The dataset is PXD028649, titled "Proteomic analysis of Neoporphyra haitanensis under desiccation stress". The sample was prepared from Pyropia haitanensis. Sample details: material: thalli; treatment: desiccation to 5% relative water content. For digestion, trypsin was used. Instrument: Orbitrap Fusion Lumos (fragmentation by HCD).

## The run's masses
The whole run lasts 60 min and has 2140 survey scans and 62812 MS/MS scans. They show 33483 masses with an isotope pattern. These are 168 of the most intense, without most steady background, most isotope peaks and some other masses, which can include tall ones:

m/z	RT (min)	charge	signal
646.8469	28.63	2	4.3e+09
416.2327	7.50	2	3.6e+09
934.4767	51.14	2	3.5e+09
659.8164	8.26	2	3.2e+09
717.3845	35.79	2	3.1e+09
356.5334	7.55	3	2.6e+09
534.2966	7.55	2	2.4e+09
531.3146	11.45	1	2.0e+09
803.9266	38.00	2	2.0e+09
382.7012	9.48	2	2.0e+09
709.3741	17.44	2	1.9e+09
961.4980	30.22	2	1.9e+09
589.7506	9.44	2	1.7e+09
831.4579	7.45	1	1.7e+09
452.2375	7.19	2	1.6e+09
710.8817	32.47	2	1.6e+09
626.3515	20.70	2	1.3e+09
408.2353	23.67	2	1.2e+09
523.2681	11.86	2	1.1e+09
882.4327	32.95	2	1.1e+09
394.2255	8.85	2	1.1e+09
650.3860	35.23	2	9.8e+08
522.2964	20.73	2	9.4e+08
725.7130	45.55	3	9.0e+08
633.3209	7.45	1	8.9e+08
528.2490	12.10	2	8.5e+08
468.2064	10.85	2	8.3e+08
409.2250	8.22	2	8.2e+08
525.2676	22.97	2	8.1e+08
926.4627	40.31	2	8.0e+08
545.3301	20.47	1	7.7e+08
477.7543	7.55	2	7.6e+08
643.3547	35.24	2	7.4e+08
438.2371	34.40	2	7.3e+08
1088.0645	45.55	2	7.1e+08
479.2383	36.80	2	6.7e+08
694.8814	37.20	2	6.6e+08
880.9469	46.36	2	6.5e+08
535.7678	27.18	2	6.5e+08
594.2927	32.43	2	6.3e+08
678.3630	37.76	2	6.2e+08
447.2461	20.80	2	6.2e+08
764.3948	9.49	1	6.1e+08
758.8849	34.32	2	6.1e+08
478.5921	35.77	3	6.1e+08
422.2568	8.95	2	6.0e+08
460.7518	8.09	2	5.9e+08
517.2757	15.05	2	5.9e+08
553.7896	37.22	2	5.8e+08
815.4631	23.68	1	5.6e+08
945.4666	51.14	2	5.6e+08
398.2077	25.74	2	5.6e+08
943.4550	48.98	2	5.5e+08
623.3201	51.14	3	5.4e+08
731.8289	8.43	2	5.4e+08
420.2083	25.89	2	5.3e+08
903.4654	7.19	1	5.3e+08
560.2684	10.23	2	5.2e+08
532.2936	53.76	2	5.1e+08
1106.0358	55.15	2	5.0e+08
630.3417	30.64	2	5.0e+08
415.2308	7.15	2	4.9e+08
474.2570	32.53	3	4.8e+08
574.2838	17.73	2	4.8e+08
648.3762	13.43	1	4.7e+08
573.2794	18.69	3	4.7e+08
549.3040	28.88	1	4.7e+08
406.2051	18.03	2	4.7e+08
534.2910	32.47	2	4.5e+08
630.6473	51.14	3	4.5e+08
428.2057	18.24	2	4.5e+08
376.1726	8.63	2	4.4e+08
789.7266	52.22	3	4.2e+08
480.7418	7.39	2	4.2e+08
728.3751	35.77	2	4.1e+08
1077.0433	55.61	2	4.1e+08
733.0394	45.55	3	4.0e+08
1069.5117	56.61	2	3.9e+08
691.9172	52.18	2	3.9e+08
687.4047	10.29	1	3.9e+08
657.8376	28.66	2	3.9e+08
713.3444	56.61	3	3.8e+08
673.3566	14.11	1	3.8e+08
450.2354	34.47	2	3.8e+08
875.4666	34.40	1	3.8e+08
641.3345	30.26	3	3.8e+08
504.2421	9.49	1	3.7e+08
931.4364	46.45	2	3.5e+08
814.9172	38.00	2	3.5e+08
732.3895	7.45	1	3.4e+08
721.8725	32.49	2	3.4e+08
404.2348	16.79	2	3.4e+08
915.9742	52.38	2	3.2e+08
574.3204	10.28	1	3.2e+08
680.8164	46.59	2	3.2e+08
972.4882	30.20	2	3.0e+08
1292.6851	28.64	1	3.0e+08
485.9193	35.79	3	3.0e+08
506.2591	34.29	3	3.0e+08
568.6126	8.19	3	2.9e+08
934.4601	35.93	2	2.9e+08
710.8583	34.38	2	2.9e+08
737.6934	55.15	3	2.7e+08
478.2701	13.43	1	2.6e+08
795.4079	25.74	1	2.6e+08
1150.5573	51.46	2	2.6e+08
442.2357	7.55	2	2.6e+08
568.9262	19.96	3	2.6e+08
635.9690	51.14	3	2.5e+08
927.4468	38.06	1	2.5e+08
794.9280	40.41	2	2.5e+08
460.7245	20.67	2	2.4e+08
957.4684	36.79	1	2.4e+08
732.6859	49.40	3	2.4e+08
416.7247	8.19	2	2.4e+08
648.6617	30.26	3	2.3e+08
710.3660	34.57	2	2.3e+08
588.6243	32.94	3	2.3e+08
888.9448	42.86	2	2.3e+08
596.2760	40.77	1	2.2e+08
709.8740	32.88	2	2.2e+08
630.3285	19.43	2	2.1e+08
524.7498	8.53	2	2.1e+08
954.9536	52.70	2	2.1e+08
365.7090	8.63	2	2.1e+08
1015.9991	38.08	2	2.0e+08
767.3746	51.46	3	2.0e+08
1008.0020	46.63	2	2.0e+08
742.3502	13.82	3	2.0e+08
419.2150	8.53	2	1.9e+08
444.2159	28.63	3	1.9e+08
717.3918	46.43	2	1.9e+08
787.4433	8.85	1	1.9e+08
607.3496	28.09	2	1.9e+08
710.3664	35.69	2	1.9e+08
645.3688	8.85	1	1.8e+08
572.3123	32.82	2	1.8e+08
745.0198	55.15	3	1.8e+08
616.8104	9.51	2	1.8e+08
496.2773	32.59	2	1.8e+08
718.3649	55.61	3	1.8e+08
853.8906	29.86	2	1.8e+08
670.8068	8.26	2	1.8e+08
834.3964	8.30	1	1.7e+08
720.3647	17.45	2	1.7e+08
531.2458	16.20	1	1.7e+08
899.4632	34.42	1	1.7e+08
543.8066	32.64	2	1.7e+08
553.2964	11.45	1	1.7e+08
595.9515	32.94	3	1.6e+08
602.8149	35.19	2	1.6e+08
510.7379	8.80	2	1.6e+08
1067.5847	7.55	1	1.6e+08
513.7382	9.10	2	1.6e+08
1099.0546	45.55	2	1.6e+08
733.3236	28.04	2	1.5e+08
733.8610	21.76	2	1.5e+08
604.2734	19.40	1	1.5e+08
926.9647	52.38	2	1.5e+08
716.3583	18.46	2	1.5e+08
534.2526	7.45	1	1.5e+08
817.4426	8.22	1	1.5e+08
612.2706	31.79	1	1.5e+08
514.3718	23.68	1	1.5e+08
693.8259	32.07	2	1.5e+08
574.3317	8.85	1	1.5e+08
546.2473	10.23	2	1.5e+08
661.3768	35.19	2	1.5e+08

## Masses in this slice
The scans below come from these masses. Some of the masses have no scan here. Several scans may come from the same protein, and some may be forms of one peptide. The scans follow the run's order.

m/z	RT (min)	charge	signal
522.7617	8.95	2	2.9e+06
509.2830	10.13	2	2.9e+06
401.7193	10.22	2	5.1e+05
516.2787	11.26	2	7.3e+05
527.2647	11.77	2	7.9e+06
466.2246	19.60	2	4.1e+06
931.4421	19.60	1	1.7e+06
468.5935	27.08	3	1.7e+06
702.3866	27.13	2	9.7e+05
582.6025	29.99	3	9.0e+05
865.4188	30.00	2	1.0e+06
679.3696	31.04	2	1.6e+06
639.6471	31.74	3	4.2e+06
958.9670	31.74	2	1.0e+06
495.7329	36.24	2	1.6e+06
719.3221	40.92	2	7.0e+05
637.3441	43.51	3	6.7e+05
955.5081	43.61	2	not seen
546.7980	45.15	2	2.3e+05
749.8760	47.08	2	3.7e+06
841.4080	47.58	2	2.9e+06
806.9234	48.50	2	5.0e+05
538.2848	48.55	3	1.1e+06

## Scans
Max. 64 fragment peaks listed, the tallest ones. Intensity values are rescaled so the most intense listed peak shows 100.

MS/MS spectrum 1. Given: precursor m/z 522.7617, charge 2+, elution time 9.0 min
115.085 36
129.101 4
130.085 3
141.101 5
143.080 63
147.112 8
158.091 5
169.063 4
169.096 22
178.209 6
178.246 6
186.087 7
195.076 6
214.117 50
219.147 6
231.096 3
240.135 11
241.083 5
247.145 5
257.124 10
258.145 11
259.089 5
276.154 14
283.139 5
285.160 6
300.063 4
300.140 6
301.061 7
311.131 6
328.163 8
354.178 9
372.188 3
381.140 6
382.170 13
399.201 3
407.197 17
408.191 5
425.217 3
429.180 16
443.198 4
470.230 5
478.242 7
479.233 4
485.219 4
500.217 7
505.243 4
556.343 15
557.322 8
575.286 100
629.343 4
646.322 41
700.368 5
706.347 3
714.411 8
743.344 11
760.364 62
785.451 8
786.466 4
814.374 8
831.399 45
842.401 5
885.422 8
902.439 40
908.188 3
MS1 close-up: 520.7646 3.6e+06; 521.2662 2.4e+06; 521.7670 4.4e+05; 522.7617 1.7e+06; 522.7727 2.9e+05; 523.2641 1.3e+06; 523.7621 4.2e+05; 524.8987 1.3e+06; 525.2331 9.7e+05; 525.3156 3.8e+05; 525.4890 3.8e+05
Top hit: AAAANAPAMEK [near certain, 99%]
Peak identities: a2 = 115.085 | y1-H2O = 129.101 | y1-NH3 = 130.085 | int. AP-CO = 141.101 | b2 = 143.080 | y1 = 147.112 | int. AN-CO = 158.091 | int. AP = 169.096 | int. AN = 186.087 | b3 = 214.117 | int. APA = 240.135 | int. AAN = 257.124 | y2-H2O = 258.145 | y2 = 276.154 | int. NAP = 283.139 | b4 = 285.160 | int. PAM = 300.140 | int. AAAN = 328.163 | int. ANAP = 354.178 | b5-NH3 = 382.170 | b5 = 399.201 | y3 = 407.197 | int. PAME = 429.180 | b6 = 470.230 | y4 = 478.242 | y5 = 575.286 | y6 = 646.322 | y7-NH3 = 743.344 | y7 = 760.364 | y8-NH3 = 814.374 | y8 = 831.399 | y9-NH3 = 885.422 | y9 = 902.439

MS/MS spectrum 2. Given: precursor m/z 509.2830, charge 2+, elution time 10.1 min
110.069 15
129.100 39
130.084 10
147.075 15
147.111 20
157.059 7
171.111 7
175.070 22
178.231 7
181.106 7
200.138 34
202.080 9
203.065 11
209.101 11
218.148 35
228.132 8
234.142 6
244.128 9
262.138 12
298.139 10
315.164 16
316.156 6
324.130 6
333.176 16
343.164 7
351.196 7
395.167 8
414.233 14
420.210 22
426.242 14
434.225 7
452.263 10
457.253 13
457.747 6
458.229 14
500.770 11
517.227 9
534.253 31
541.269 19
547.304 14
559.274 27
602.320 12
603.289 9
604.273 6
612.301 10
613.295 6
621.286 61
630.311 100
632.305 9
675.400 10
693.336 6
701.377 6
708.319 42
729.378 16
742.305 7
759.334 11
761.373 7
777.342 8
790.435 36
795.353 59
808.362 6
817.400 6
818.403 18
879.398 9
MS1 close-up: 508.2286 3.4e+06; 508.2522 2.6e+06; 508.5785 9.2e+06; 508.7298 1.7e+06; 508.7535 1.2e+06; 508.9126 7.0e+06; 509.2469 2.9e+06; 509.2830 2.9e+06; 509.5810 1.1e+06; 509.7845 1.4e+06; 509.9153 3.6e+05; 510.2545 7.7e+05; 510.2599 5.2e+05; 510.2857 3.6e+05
Top hit: NLDKLEASK [near certain, 99%]
Peak identities: y1-H2O = 129.100 | y1-NH3 = 130.084 | y1 = 147.111 | a2 = 200.138 | y4-NH3++ = 209.101 | b2 = 228.132 | y2 = 234.142 | a3 = 315.164 | b3 = 343.164 | y4 = 434.225 | y8++ = 452.263 | precursor-NH3++ = 500.770 | y5 = 547.304 | y6 = 675.400 | y7 = 790.435

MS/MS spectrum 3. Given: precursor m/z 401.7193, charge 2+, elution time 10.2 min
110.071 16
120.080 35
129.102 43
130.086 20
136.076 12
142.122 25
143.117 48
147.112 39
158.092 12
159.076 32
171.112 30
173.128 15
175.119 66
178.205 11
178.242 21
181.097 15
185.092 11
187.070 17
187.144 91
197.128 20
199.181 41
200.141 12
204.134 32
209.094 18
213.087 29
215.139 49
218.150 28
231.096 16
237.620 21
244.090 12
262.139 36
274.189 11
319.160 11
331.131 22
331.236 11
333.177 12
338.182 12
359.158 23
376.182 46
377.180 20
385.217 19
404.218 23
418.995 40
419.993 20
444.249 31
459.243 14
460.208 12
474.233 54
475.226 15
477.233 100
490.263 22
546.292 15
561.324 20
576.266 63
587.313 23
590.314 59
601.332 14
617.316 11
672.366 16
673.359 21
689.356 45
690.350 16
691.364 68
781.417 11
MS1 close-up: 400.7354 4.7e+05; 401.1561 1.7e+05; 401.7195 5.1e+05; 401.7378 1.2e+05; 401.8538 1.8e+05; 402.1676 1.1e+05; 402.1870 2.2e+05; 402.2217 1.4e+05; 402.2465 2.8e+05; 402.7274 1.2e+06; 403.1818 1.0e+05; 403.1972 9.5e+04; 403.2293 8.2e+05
Top hit: LLGDAEGK [very likely, 95%]
Peak identities: y1-H2O = 129.102 | y1-NH3 = 130.086 | y1 = 147.112 | a2 = 199.181 | y2 = 204.134 | y3 = 333.177 | y4 = 404.218 | y6 = 576.266 | y7 = 689.356

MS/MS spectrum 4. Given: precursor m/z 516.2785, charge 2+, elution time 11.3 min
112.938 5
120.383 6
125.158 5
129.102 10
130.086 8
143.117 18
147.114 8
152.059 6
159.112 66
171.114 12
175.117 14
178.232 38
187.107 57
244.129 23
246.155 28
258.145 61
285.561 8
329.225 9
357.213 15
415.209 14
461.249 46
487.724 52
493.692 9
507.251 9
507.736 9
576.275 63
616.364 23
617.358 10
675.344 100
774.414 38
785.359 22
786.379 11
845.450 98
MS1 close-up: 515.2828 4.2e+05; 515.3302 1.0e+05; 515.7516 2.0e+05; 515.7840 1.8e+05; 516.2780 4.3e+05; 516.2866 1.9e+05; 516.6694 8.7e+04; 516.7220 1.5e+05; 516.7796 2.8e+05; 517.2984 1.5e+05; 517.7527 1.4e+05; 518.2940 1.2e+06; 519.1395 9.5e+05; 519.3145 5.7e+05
Top hit: SVAVVDGSAAR [near certain, 99%]
Peak identities: int. VA-CO = 143.117 | a2 = 159.112 | int. VA = 171.114 | y1 = 175.117 | b2 = 187.107 | y2 = 246.155 | b3 = 258.145 | b4 = 357.213 | y5 = 461.249 | y6 = 576.275 | y7 = 675.344 | y8 = 774.414 | y9 = 845.450

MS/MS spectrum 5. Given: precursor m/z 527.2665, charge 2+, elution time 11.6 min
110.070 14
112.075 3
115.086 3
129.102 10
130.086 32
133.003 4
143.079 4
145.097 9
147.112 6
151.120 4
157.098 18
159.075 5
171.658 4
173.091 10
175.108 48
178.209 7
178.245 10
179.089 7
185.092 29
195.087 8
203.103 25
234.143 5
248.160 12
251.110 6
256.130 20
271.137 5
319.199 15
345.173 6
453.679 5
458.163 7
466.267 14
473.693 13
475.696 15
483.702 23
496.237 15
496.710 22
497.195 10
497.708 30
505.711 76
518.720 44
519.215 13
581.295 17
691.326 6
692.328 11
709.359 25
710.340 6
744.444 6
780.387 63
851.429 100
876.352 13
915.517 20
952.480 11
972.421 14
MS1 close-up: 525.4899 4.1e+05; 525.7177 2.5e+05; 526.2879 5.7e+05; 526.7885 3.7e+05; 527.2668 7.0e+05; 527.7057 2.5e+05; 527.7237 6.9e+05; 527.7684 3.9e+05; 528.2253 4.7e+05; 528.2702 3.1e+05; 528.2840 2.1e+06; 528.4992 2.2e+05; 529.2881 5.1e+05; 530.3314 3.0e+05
Top hit: unidentified

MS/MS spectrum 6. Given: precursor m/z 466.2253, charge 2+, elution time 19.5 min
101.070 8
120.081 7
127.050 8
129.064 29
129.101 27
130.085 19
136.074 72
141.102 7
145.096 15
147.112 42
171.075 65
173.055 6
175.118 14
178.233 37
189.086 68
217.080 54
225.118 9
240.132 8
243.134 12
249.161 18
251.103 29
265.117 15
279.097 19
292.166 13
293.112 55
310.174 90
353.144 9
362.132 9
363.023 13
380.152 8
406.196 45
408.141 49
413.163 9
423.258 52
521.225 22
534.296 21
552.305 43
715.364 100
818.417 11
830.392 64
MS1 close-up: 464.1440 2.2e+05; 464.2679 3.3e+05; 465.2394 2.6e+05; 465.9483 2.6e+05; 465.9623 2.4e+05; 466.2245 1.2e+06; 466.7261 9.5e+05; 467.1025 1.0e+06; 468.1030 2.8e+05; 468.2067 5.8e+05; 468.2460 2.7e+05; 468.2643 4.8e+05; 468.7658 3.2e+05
Top hit: TDYELYK [near certain, 99%]
Peak identities: y1-H2O = 129.101 | y1-NH3 = 130.085 | Y immonium = 136.074 | y1 = 147.112 | a2 = 189.086 | b2 = 217.080 | int. EL = 243.134 | int. DY-CO = 251.103 | int. YE-CO = 265.117 | int. DY = 279.097 | y2-H2O = 292.166 | int. YE = 293.112 | y2 = 310.174 | b3-H2O = 362.132 | int. YEL = 406.196 | int. DYE = 408.141 | y3 = 423.258 | int. DYEL = 521.225 | y4-H2O = 534.296 | y4 = 552.305 | y5 = 715.364 | y6 = 830.392

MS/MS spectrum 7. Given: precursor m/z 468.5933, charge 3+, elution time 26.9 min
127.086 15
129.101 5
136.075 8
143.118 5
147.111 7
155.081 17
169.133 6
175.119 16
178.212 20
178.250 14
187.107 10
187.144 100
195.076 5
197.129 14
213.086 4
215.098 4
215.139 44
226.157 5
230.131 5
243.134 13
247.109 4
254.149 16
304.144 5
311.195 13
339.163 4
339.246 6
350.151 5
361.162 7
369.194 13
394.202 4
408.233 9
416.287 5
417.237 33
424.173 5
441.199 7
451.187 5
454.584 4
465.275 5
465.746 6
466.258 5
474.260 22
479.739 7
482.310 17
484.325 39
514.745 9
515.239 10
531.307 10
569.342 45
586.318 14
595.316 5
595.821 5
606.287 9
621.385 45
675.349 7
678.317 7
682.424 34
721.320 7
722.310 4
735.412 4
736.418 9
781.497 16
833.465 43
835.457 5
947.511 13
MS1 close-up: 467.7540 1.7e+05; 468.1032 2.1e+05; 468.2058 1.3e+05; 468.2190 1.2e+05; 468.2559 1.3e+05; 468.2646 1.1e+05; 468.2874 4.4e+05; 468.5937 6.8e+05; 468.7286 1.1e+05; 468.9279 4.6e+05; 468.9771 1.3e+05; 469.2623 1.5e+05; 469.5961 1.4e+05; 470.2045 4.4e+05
Top hit: TLEINPDHPIVR [near certain, 99%]
Peak identities: y1 = 175.119 | a2 = 187.144 | b2-H2O = 197.129 | int. PD = 213.086 | b2 = 215.139 | int. LE = 243.134 | y5++ = 311.195 | y7-H2O++ = 408.233 | y7++ = 417.237 | y8-NH3++ = 465.746 | y8++ = 474.260 | y4 = 484.325 | y10-H2O++ = 586.318 | y10++ = 595.316 | y10++ 13C = 595.821 | y5 = 621.385 | y6 = 736.418 | y7 = 833.465 | y8 = 947.511

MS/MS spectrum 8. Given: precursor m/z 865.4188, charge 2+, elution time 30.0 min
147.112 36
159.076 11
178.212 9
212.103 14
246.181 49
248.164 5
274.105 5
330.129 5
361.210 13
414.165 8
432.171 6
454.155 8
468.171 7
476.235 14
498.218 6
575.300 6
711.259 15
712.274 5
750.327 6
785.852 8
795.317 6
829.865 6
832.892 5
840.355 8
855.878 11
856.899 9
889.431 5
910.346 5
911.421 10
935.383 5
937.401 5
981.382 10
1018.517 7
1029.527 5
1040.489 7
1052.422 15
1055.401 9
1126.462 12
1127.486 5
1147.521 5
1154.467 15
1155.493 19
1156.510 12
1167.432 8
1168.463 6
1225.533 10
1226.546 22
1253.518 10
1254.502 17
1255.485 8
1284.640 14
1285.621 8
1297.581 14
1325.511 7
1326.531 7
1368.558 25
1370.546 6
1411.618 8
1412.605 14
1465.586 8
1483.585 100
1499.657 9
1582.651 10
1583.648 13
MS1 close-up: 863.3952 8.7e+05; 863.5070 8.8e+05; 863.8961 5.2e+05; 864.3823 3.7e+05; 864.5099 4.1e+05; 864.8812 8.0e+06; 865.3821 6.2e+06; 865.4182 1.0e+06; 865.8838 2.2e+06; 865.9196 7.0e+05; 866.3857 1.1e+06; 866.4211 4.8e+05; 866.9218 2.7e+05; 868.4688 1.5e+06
Top hit: ATASDPSAPDLVYTATK plus a sodium ion in place of a proton (+21.982 Da), site not determined [toss-up, 40%]
Peak identities: y1 = 147.112 | y2 = 248.164 | precursor-NH3++ = 856.899 | b10 = 935.383 | y9 = 1029.527 | b12 = 1147.521 | y12 = 1284.640 | b14 = 1411.618

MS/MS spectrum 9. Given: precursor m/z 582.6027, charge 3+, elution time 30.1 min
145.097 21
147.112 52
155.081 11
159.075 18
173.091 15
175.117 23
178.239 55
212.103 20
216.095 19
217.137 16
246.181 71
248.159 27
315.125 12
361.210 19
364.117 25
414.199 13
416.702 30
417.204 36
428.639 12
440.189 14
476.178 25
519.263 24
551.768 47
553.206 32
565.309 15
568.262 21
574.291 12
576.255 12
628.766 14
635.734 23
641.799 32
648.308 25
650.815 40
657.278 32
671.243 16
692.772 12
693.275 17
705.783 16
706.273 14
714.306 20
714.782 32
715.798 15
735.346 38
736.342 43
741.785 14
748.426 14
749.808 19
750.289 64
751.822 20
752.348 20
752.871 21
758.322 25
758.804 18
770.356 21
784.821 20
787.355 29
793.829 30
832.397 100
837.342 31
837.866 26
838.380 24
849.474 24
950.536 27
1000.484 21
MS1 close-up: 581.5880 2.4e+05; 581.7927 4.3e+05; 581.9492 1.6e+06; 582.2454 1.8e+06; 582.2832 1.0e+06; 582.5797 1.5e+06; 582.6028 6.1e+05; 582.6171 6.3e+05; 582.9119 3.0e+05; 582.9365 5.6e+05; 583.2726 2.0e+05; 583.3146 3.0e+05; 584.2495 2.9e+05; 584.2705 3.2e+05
Top hit: unidentified

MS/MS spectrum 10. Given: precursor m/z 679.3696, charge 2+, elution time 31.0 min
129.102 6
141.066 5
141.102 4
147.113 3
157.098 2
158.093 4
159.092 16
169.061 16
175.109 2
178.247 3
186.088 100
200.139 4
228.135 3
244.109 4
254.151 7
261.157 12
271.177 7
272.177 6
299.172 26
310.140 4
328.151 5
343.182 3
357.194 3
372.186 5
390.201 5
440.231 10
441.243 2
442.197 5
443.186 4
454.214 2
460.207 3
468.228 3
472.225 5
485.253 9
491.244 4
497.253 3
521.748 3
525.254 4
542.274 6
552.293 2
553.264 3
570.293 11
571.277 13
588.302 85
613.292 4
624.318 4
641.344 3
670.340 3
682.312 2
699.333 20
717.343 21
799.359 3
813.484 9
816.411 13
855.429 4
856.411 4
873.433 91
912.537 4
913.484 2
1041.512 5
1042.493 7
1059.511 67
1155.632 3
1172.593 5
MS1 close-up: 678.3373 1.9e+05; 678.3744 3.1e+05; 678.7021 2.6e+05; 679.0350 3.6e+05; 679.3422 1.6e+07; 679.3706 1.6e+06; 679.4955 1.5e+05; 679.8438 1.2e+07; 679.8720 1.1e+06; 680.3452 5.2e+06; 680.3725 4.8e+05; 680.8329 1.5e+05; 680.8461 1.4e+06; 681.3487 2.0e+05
Top hit: TTGGEVGAVASLAPK [very likely, 90%]
Peak identities: y1-H2O = 129.102 | y1 = 147.113 | a2 = 175.109 | y9 = 813.484 | y10 = 912.537 | y13 = 1155.632
Likely interfering peptide: ANIWGVEPTENK/2 at m/z 679.34, with b2 = 186.088 | y2 = 261.157 | b3 = 299.172 | y3 = 390.201 | b4 = 485.253 | y4 = 491.244 | b5 = 542.274 | y5 = 588.302 | b6 = 641.344 | y6 = 717.343 | y7 = 816.411 | y8 = 873.433 | y9 = 1059.511 | y10 = 1172.593

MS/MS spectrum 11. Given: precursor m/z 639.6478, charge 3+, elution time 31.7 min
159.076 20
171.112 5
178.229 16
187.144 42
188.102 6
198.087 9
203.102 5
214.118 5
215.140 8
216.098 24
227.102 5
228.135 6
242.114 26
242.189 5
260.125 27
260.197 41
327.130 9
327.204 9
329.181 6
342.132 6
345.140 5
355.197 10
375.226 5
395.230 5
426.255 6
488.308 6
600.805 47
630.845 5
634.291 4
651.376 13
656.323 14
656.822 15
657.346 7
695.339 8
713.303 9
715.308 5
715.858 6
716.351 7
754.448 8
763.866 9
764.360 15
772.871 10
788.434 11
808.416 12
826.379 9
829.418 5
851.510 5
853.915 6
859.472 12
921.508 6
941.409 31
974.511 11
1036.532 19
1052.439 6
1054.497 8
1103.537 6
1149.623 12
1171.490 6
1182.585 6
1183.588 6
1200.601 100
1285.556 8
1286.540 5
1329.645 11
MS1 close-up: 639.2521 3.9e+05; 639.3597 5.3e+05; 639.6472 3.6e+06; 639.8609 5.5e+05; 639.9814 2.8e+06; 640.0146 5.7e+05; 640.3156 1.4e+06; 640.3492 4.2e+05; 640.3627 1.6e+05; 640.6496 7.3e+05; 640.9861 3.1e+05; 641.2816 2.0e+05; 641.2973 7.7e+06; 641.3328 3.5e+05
Top hit: SATINTEPEDAHYLDLK [near certain, 99%]
Peak identities: b2 = 159.076 | int. TI-CO = 187.144 | int. NT-CO = 188.102 | int. NT-H2O = 198.087 | int. TI = 215.140 | int. NT = 216.098 | int. EP = 227.102 | int. IN = 228.135 | b3-H2O = 242.114 | b3 = 260.125 | y2 = 260.197 | int. NTE-H2O = 327.130 | int. TIN = 329.181 | int. PED = 342.132 | int. NTE = 345.140 | b4-H2O = 355.197 | y3 = 375.226 | y4 = 488.308 | y10++ = 600.805 | y5 = 651.376 | y11-H2O++ = 656.323 | y11-NH3++ = 656.822 | b13++ = 715.308 | y12++ = 715.858 | y13-H2O++ = 763.866 | y13-NH3++ = 764.360 | y13++ = 772.871 | y6 = 788.434 | y14++ = 829.418 | y7 = 859.472 | y8 = 974.511 | y9 = 1103.537 | y10-H2O = 1182.585 | y10-NH3 = 1183.588 | y10 = 1200.601 | y11 = 1329.645
Likely interfering peptide: KLDIIANDTFK/2 at m/z 639.36, with b2 = 242.189 | y3 = 395.230 | y6 = 695.339 | y8 = 921.508 | y9 = 1036.532 | y10 = 1149.623

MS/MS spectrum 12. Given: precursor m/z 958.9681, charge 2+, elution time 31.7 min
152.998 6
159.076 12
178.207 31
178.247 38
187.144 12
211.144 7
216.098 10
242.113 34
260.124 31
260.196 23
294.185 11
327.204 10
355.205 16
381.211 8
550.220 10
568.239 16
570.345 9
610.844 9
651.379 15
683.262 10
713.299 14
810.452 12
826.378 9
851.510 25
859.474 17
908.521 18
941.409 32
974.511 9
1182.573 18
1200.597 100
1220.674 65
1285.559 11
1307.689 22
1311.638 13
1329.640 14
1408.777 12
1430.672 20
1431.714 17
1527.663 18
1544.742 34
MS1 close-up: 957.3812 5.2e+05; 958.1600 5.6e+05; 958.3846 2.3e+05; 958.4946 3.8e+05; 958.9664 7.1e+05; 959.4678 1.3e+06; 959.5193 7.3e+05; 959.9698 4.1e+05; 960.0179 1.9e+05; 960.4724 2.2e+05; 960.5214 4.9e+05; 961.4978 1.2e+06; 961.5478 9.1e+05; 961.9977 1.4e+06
Same neutral mass as scan 11, at another charge and at about the same time. Shared peaks include scan 11's b2, b3, y2, y5, y7, y8, y10 and y11.
Top hit: SATINTEPEDAHYLDLK [near certain, 99%]
Peak identities: b2 = 159.076 | int. NT = 216.098 | b3-H2O = 242.113 | b3 = 260.124 | y2 = 260.196 | b4-H2O = 355.205 | y5 = 651.379 | y7 = 859.474 | y8 = 974.511 | y10-H2O = 1182.573 | y10 = 1200.597 | y11-H2O = 1311.638 | y11 = 1329.640 | y12 = 1430.672 | y13 = 1544.742

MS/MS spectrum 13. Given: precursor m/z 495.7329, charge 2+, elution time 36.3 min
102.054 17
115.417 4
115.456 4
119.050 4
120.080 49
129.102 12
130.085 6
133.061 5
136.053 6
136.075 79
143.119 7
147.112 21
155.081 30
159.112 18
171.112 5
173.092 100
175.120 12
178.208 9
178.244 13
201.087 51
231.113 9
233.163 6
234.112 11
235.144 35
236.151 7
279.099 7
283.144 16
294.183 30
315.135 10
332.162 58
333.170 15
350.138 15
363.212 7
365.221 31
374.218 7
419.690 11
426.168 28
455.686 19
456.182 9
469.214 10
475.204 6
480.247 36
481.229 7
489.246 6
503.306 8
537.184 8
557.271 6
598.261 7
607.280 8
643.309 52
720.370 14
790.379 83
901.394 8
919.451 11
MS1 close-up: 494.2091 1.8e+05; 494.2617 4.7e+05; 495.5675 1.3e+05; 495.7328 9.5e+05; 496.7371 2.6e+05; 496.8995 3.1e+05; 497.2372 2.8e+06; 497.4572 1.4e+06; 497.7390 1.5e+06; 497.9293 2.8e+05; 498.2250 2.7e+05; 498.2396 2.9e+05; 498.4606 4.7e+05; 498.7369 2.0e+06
Top hit: AEFYDAFK [near certain, 98%]
Peak identities: E immonium = 102.054 | F immonium = 120.080 | y1-H2O = 129.102 | y1-NH3 = 130.085 | Y immonium = 136.075 | y1 = 147.112 | a2 = 173.092 | b2 = 201.087 | int. YD = 279.099 | y2 = 294.183 | int. YDA = 350.138 | y3 = 365.221 | int. FYD = 426.168 | y4 = 480.247 | y5 = 643.309 | y6 = 790.379 | y7-H2O = 901.394

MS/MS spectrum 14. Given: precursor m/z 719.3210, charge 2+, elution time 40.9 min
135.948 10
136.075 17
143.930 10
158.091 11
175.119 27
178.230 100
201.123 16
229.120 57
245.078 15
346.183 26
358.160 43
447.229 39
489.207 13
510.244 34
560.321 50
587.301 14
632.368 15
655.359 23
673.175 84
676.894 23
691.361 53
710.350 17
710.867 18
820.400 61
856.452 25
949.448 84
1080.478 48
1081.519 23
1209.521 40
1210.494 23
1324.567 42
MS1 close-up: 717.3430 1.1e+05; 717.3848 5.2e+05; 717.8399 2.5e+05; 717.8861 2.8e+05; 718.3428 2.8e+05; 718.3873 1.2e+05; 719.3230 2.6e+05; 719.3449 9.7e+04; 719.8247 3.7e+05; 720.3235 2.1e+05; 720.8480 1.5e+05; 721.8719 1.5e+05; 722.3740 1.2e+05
Top hit: IDEMEEMLTGNR [near certain, 99%]
Peak identities: y1-NH3 = 158.091 | y1 = 175.119 | a2 = 201.123 | b2 = 229.120 | int. DE = 245.078 | y3 = 346.183 | b3 = 358.160 | y4 = 447.229 | b4 = 489.207 | y5 = 560.321 | y6 = 691.361 | y7 = 820.400 | y8 = 949.448 | y9 = 1080.478 | y10 = 1209.521 | y11 = 1324.567

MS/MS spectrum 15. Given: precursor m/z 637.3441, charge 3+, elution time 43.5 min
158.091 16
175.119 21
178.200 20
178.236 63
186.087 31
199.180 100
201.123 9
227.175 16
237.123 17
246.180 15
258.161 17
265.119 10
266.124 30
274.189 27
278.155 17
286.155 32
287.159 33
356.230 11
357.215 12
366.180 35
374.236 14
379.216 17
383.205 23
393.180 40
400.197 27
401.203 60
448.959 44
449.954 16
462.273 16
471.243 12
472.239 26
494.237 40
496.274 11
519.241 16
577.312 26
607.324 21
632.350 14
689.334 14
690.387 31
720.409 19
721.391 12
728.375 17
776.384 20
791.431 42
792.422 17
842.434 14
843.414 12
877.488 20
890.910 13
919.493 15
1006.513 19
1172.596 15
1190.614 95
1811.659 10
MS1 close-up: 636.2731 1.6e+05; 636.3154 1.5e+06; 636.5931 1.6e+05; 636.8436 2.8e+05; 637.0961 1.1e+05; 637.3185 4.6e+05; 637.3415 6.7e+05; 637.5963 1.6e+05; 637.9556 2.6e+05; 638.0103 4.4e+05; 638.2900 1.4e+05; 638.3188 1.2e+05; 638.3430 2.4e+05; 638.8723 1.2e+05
Top hit: IIDIHQPSSQTIDALMK [very likely, 90%]
Peak identities: a2 = 199.180 | b2 = 227.175 | y2 = 278.155 | int. DIH = 366.180 | int. TIDA = 401.203 | y4 = 462.273 | int. DIHQ = 494.237 | y5 = 577.312 | y6 = 690.387 | b6 = 720.409 | y13++ = 728.375 | y14-NH3++ = 776.384 | y7 = 791.431 | y15++ = 842.434 | y8 = 919.493 | y9 = 1006.513 | y11-H2O = 1172.596 | y11 = 1190.614

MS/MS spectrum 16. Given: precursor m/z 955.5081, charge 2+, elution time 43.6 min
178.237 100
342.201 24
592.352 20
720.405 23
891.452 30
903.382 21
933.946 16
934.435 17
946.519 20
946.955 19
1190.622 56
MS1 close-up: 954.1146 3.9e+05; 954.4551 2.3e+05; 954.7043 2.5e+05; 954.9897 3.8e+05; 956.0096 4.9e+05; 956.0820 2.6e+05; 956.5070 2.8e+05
Top hit: IIDIHQPSSQTIDALMK [toss-up, 60%]
Peak identities: b3 = 342.201 | b5 = 592.352 | b6 = 720.405 | precursor-H2O++ = 946.519 | y11 = 1190.622

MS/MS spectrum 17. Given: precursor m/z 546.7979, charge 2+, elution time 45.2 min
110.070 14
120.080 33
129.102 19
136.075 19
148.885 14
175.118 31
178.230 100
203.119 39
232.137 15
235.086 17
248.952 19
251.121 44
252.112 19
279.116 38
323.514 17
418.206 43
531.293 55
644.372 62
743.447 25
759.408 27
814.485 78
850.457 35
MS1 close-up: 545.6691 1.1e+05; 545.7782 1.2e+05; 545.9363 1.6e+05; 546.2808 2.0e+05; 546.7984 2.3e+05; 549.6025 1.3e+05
Top hit: FMAVILGEGR [near certain, 99%]
Peak identities: F immonium = 120.080 | y1 = 175.118 | y2 = 232.137 | a2 = 251.121 | b2 = 279.116 | y4 = 418.206 | y5 = 531.293 | y6 = 644.372 | y7 = 743.447 | y8 = 814.485

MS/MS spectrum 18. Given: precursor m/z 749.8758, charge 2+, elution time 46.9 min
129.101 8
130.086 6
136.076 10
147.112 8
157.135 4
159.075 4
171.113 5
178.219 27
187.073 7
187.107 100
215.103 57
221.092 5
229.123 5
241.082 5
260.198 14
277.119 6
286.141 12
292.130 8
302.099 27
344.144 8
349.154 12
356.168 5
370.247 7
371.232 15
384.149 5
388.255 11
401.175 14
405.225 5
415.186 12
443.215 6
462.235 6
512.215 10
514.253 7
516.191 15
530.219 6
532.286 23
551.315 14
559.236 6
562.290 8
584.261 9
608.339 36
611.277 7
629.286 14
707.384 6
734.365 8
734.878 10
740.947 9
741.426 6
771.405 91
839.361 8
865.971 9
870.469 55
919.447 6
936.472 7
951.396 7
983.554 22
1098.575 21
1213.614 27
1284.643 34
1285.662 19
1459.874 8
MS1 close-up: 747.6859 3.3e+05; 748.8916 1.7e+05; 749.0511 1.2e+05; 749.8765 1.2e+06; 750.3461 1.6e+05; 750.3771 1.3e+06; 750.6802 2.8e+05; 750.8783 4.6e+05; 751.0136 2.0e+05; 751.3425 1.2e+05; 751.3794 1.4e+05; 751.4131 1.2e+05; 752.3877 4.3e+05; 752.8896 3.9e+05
Top hit: DVADDLVYGYQLK [near certain, 99%]
Peak identities: y1-H2O = 129.101 | y1-NH3 = 130.086 | Y immonium = 136.076 | y1 = 147.112 | int. VA = 171.113 | a2 = 187.107 | b2 = 215.103 | int. YG = 221.092 | y2 = 260.198 | b3 = 286.141 | int. YQ = 292.130 | int. ADD = 302.099 | int. DDL = 344.144 | y3-NH3 = 371.232 | y3 = 388.255 | int. DDLV = 443.215 | int. GYQL = 462.235 | int. YGYQ = 512.215 | b5 = 516.191 | y4 = 551.315 | y5 = 608.339 | b6 = 629.286 | y6 = 771.405 | y7 = 870.469 | y8 = 983.554 | y9 = 1098.575 | y10 = 1213.614 | y11 = 1284.643

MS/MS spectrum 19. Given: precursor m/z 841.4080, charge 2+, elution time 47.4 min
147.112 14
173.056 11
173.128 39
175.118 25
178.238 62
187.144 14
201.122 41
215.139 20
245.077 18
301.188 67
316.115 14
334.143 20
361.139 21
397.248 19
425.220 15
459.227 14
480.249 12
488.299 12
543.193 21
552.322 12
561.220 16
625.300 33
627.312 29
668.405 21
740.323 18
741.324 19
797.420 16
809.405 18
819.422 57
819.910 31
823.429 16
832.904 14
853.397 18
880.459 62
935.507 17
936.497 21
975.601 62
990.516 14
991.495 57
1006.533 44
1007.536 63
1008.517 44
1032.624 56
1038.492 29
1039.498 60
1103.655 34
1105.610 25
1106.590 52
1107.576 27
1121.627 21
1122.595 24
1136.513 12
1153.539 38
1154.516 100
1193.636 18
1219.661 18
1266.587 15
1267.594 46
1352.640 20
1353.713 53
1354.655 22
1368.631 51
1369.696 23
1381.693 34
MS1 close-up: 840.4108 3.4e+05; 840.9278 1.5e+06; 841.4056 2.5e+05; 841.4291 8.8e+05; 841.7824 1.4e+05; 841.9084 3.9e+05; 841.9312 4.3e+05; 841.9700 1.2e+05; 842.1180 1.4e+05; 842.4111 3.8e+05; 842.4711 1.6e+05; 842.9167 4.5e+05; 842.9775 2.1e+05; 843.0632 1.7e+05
Top hit: TSGDEAIQGPVFDAFK [near certain, 99%]
Peak identities: y1 = 147.112 | b4 = 361.139 | y4 = 480.249 | b6 = 561.220 | y5 = 627.312 | y7 = 823.429 | precursor-NH3++ = 832.904 | y8 = 880.459 | y9-H2O = 990.516 | y9-NH3 = 991.495 | y9 = 1008.517 | b11-NH3 = 1038.492

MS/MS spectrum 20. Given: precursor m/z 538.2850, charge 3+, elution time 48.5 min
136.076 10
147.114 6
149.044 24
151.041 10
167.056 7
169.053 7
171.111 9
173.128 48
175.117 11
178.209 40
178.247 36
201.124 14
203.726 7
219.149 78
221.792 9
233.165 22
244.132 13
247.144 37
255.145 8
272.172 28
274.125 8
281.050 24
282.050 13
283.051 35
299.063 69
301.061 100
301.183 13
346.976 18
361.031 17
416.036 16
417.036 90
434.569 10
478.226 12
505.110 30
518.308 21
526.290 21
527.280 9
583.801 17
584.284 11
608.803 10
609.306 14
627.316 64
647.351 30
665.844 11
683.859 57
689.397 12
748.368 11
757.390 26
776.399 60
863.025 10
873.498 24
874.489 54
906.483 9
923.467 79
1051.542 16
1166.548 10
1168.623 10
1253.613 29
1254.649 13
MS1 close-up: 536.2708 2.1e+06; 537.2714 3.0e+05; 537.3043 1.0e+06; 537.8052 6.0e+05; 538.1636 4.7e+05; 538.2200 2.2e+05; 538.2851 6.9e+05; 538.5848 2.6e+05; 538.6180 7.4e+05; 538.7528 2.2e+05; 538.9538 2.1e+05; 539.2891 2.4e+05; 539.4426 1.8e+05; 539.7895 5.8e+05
Top hit: VFISDKFEEFVPR [near certain, 99%]
Peak identities: y1 = 175.117 | a2 = 219.149 | b2 = 247.144 | y2-NH3 = 255.145 | y2 = 272.172 | y4 = 518.308 | y8++ = 526.290 | y9++ = 583.801 | y10++ = 627.316 | y5 = 647.351 | y11++ = 683.859 | y12-H2O++ = 748.368 | y12++ = 757.390 | y6 = 776.399 | y7 = 923.467 | y8 = 1051.542 | y10 = 1253.613

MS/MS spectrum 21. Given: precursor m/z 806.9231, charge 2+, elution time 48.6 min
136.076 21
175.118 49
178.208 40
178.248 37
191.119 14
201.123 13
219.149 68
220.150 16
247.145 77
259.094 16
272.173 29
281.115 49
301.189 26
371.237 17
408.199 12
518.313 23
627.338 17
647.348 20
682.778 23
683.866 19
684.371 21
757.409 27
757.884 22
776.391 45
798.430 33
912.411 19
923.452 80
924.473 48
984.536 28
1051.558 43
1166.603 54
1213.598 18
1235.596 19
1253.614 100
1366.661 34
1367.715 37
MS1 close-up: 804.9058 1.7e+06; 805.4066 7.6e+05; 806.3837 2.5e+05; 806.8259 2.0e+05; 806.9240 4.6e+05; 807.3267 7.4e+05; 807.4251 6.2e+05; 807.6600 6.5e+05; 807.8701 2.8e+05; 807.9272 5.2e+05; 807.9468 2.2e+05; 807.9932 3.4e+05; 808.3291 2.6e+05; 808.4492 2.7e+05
Same neutral mass as scan 20, in a different charge state and at about the same time. Shared peaks include that scan's y2, y4, y5, y6, y7, y8, y10 and y11++.
Top hit: VFISDKFEEFVPR [near certain, 99%]
Peak identities: y1 = 175.118 | int. IS = 201.123 | a2 = 219.149 | a2 13C = 220.150 | b2 = 247.145 | int. EE = 259.094 | y2 = 272.173 | y3 = 371.237 | y4 = 518.313 | y5 = 647.348 | y11++ = 683.866 | y11++ 13C = 684.371 | y6 = 776.391 | y7 = 923.452 | y8 = 1051.558 | y9 = 1166.603 | y10-H2O = 1235.596 | y10 = 1253.614

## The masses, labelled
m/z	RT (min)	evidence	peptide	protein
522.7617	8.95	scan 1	AAAANAPAMEK	Uncharacterized protein (A0ACC3C1M2)
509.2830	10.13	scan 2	NLDKLEASK	Uncharacterized protein (A0ACC3BN72)
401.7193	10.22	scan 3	LLGDAEGK	Uncharacterized protein (A0ACC3C5T5)
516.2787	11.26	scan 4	SVAVVDGSAAR	Uncharacterized protein (A0ACC3C5T5)
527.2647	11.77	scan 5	unlabelled	-
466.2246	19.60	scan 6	TDYELYK	Uncharacterized protein (A0ACC3BN72)
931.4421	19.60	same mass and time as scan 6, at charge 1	TDYELYK	Uncharacterized protein (A0ACC3BN72)
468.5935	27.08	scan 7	TLEINPDHPIVR	Uncharacterized protein (A0ACC3C1M2)
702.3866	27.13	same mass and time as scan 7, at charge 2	TLEINPDHPIVR	Uncharacterized protein (A0ACC3C1M2)
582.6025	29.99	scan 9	unlabelled	-
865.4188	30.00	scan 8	ATASDPSAPDLVYTATK + a sodium ion in place of a proton (+21.982 Da) (site open) (only a guess)	Uncharacterized protein (A0ACC3BN72), if the peptide is right
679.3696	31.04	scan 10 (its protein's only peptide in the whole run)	TTGGEVGAVASLAPK	Uncharacterized protein (A0ACC3CF17) (rests on one peptide)
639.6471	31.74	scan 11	SATINTEPEDAHYLDLK	Uncharacterized protein (A0ACC3BN72)
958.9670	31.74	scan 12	SATINTEPEDAHYLDLK	Uncharacterized protein (A0ACC3BN72)
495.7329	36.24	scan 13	AEFYDAFK	Uncharacterized protein (A0ACC3CC32)
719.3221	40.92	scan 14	IDEMEEMLTGNR	Uncharacterized protein (A0ACC3BT12)
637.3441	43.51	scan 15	IIDIHQPSSQTIDALMK	rps10
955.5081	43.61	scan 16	IIDIHQPSSQTIDALMK (uncertain)	rps10, if the peptide is right
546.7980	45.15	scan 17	FMAVILGEGR	Uncharacterized protein (A0ACC3C967)
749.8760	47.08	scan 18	DVADDLVYGYQLK	Uncharacterized protein (A0ACC3C1X2)
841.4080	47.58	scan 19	TSGDEAIQGPVFDAFK	Uncharacterized protein (A0ACC3CC32)
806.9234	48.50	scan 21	VFISDKFEEFVPR	Uncharacterized protein (A0ACC3C1M2)
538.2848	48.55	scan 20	VFISDKFEEFVPR	Uncharacterized protein (A0ACC3C1M2)

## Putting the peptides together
- Scans 1, 7, 20 and 21: 3 peptides of Uncharacterized protein (I4F81_006312, A0ACC3C1M2, Pyropia yezoensis). These scans cover residues 408-420, 542-552 and 696-707 of its 2176 residues.
- Scans 2, 6, 11 and 12: 3 peptides of Uncharacterized protein (I4F81_001636, A0ACC3BN72, Pyropia yezoensis). These scans cover residues 11-27, 132-138 and 158-166 of its 288 residues. Scan 8 may belong here too.
- Scans 3 and 4: 2 peptides of Uncharacterized protein (I4F81_008183, A0ACC3C5T5, Pyropia yezoensis). These scans cover residues 158-165 and 358-368 of its 527 residues.
- Scans 13 and 19: 2 peptides of Uncharacterized protein (I4F81_009910, A0ACC3CC32, Pyropia yezoensis). These scans cover residues 204-211 and 244-259 of its 341 residues.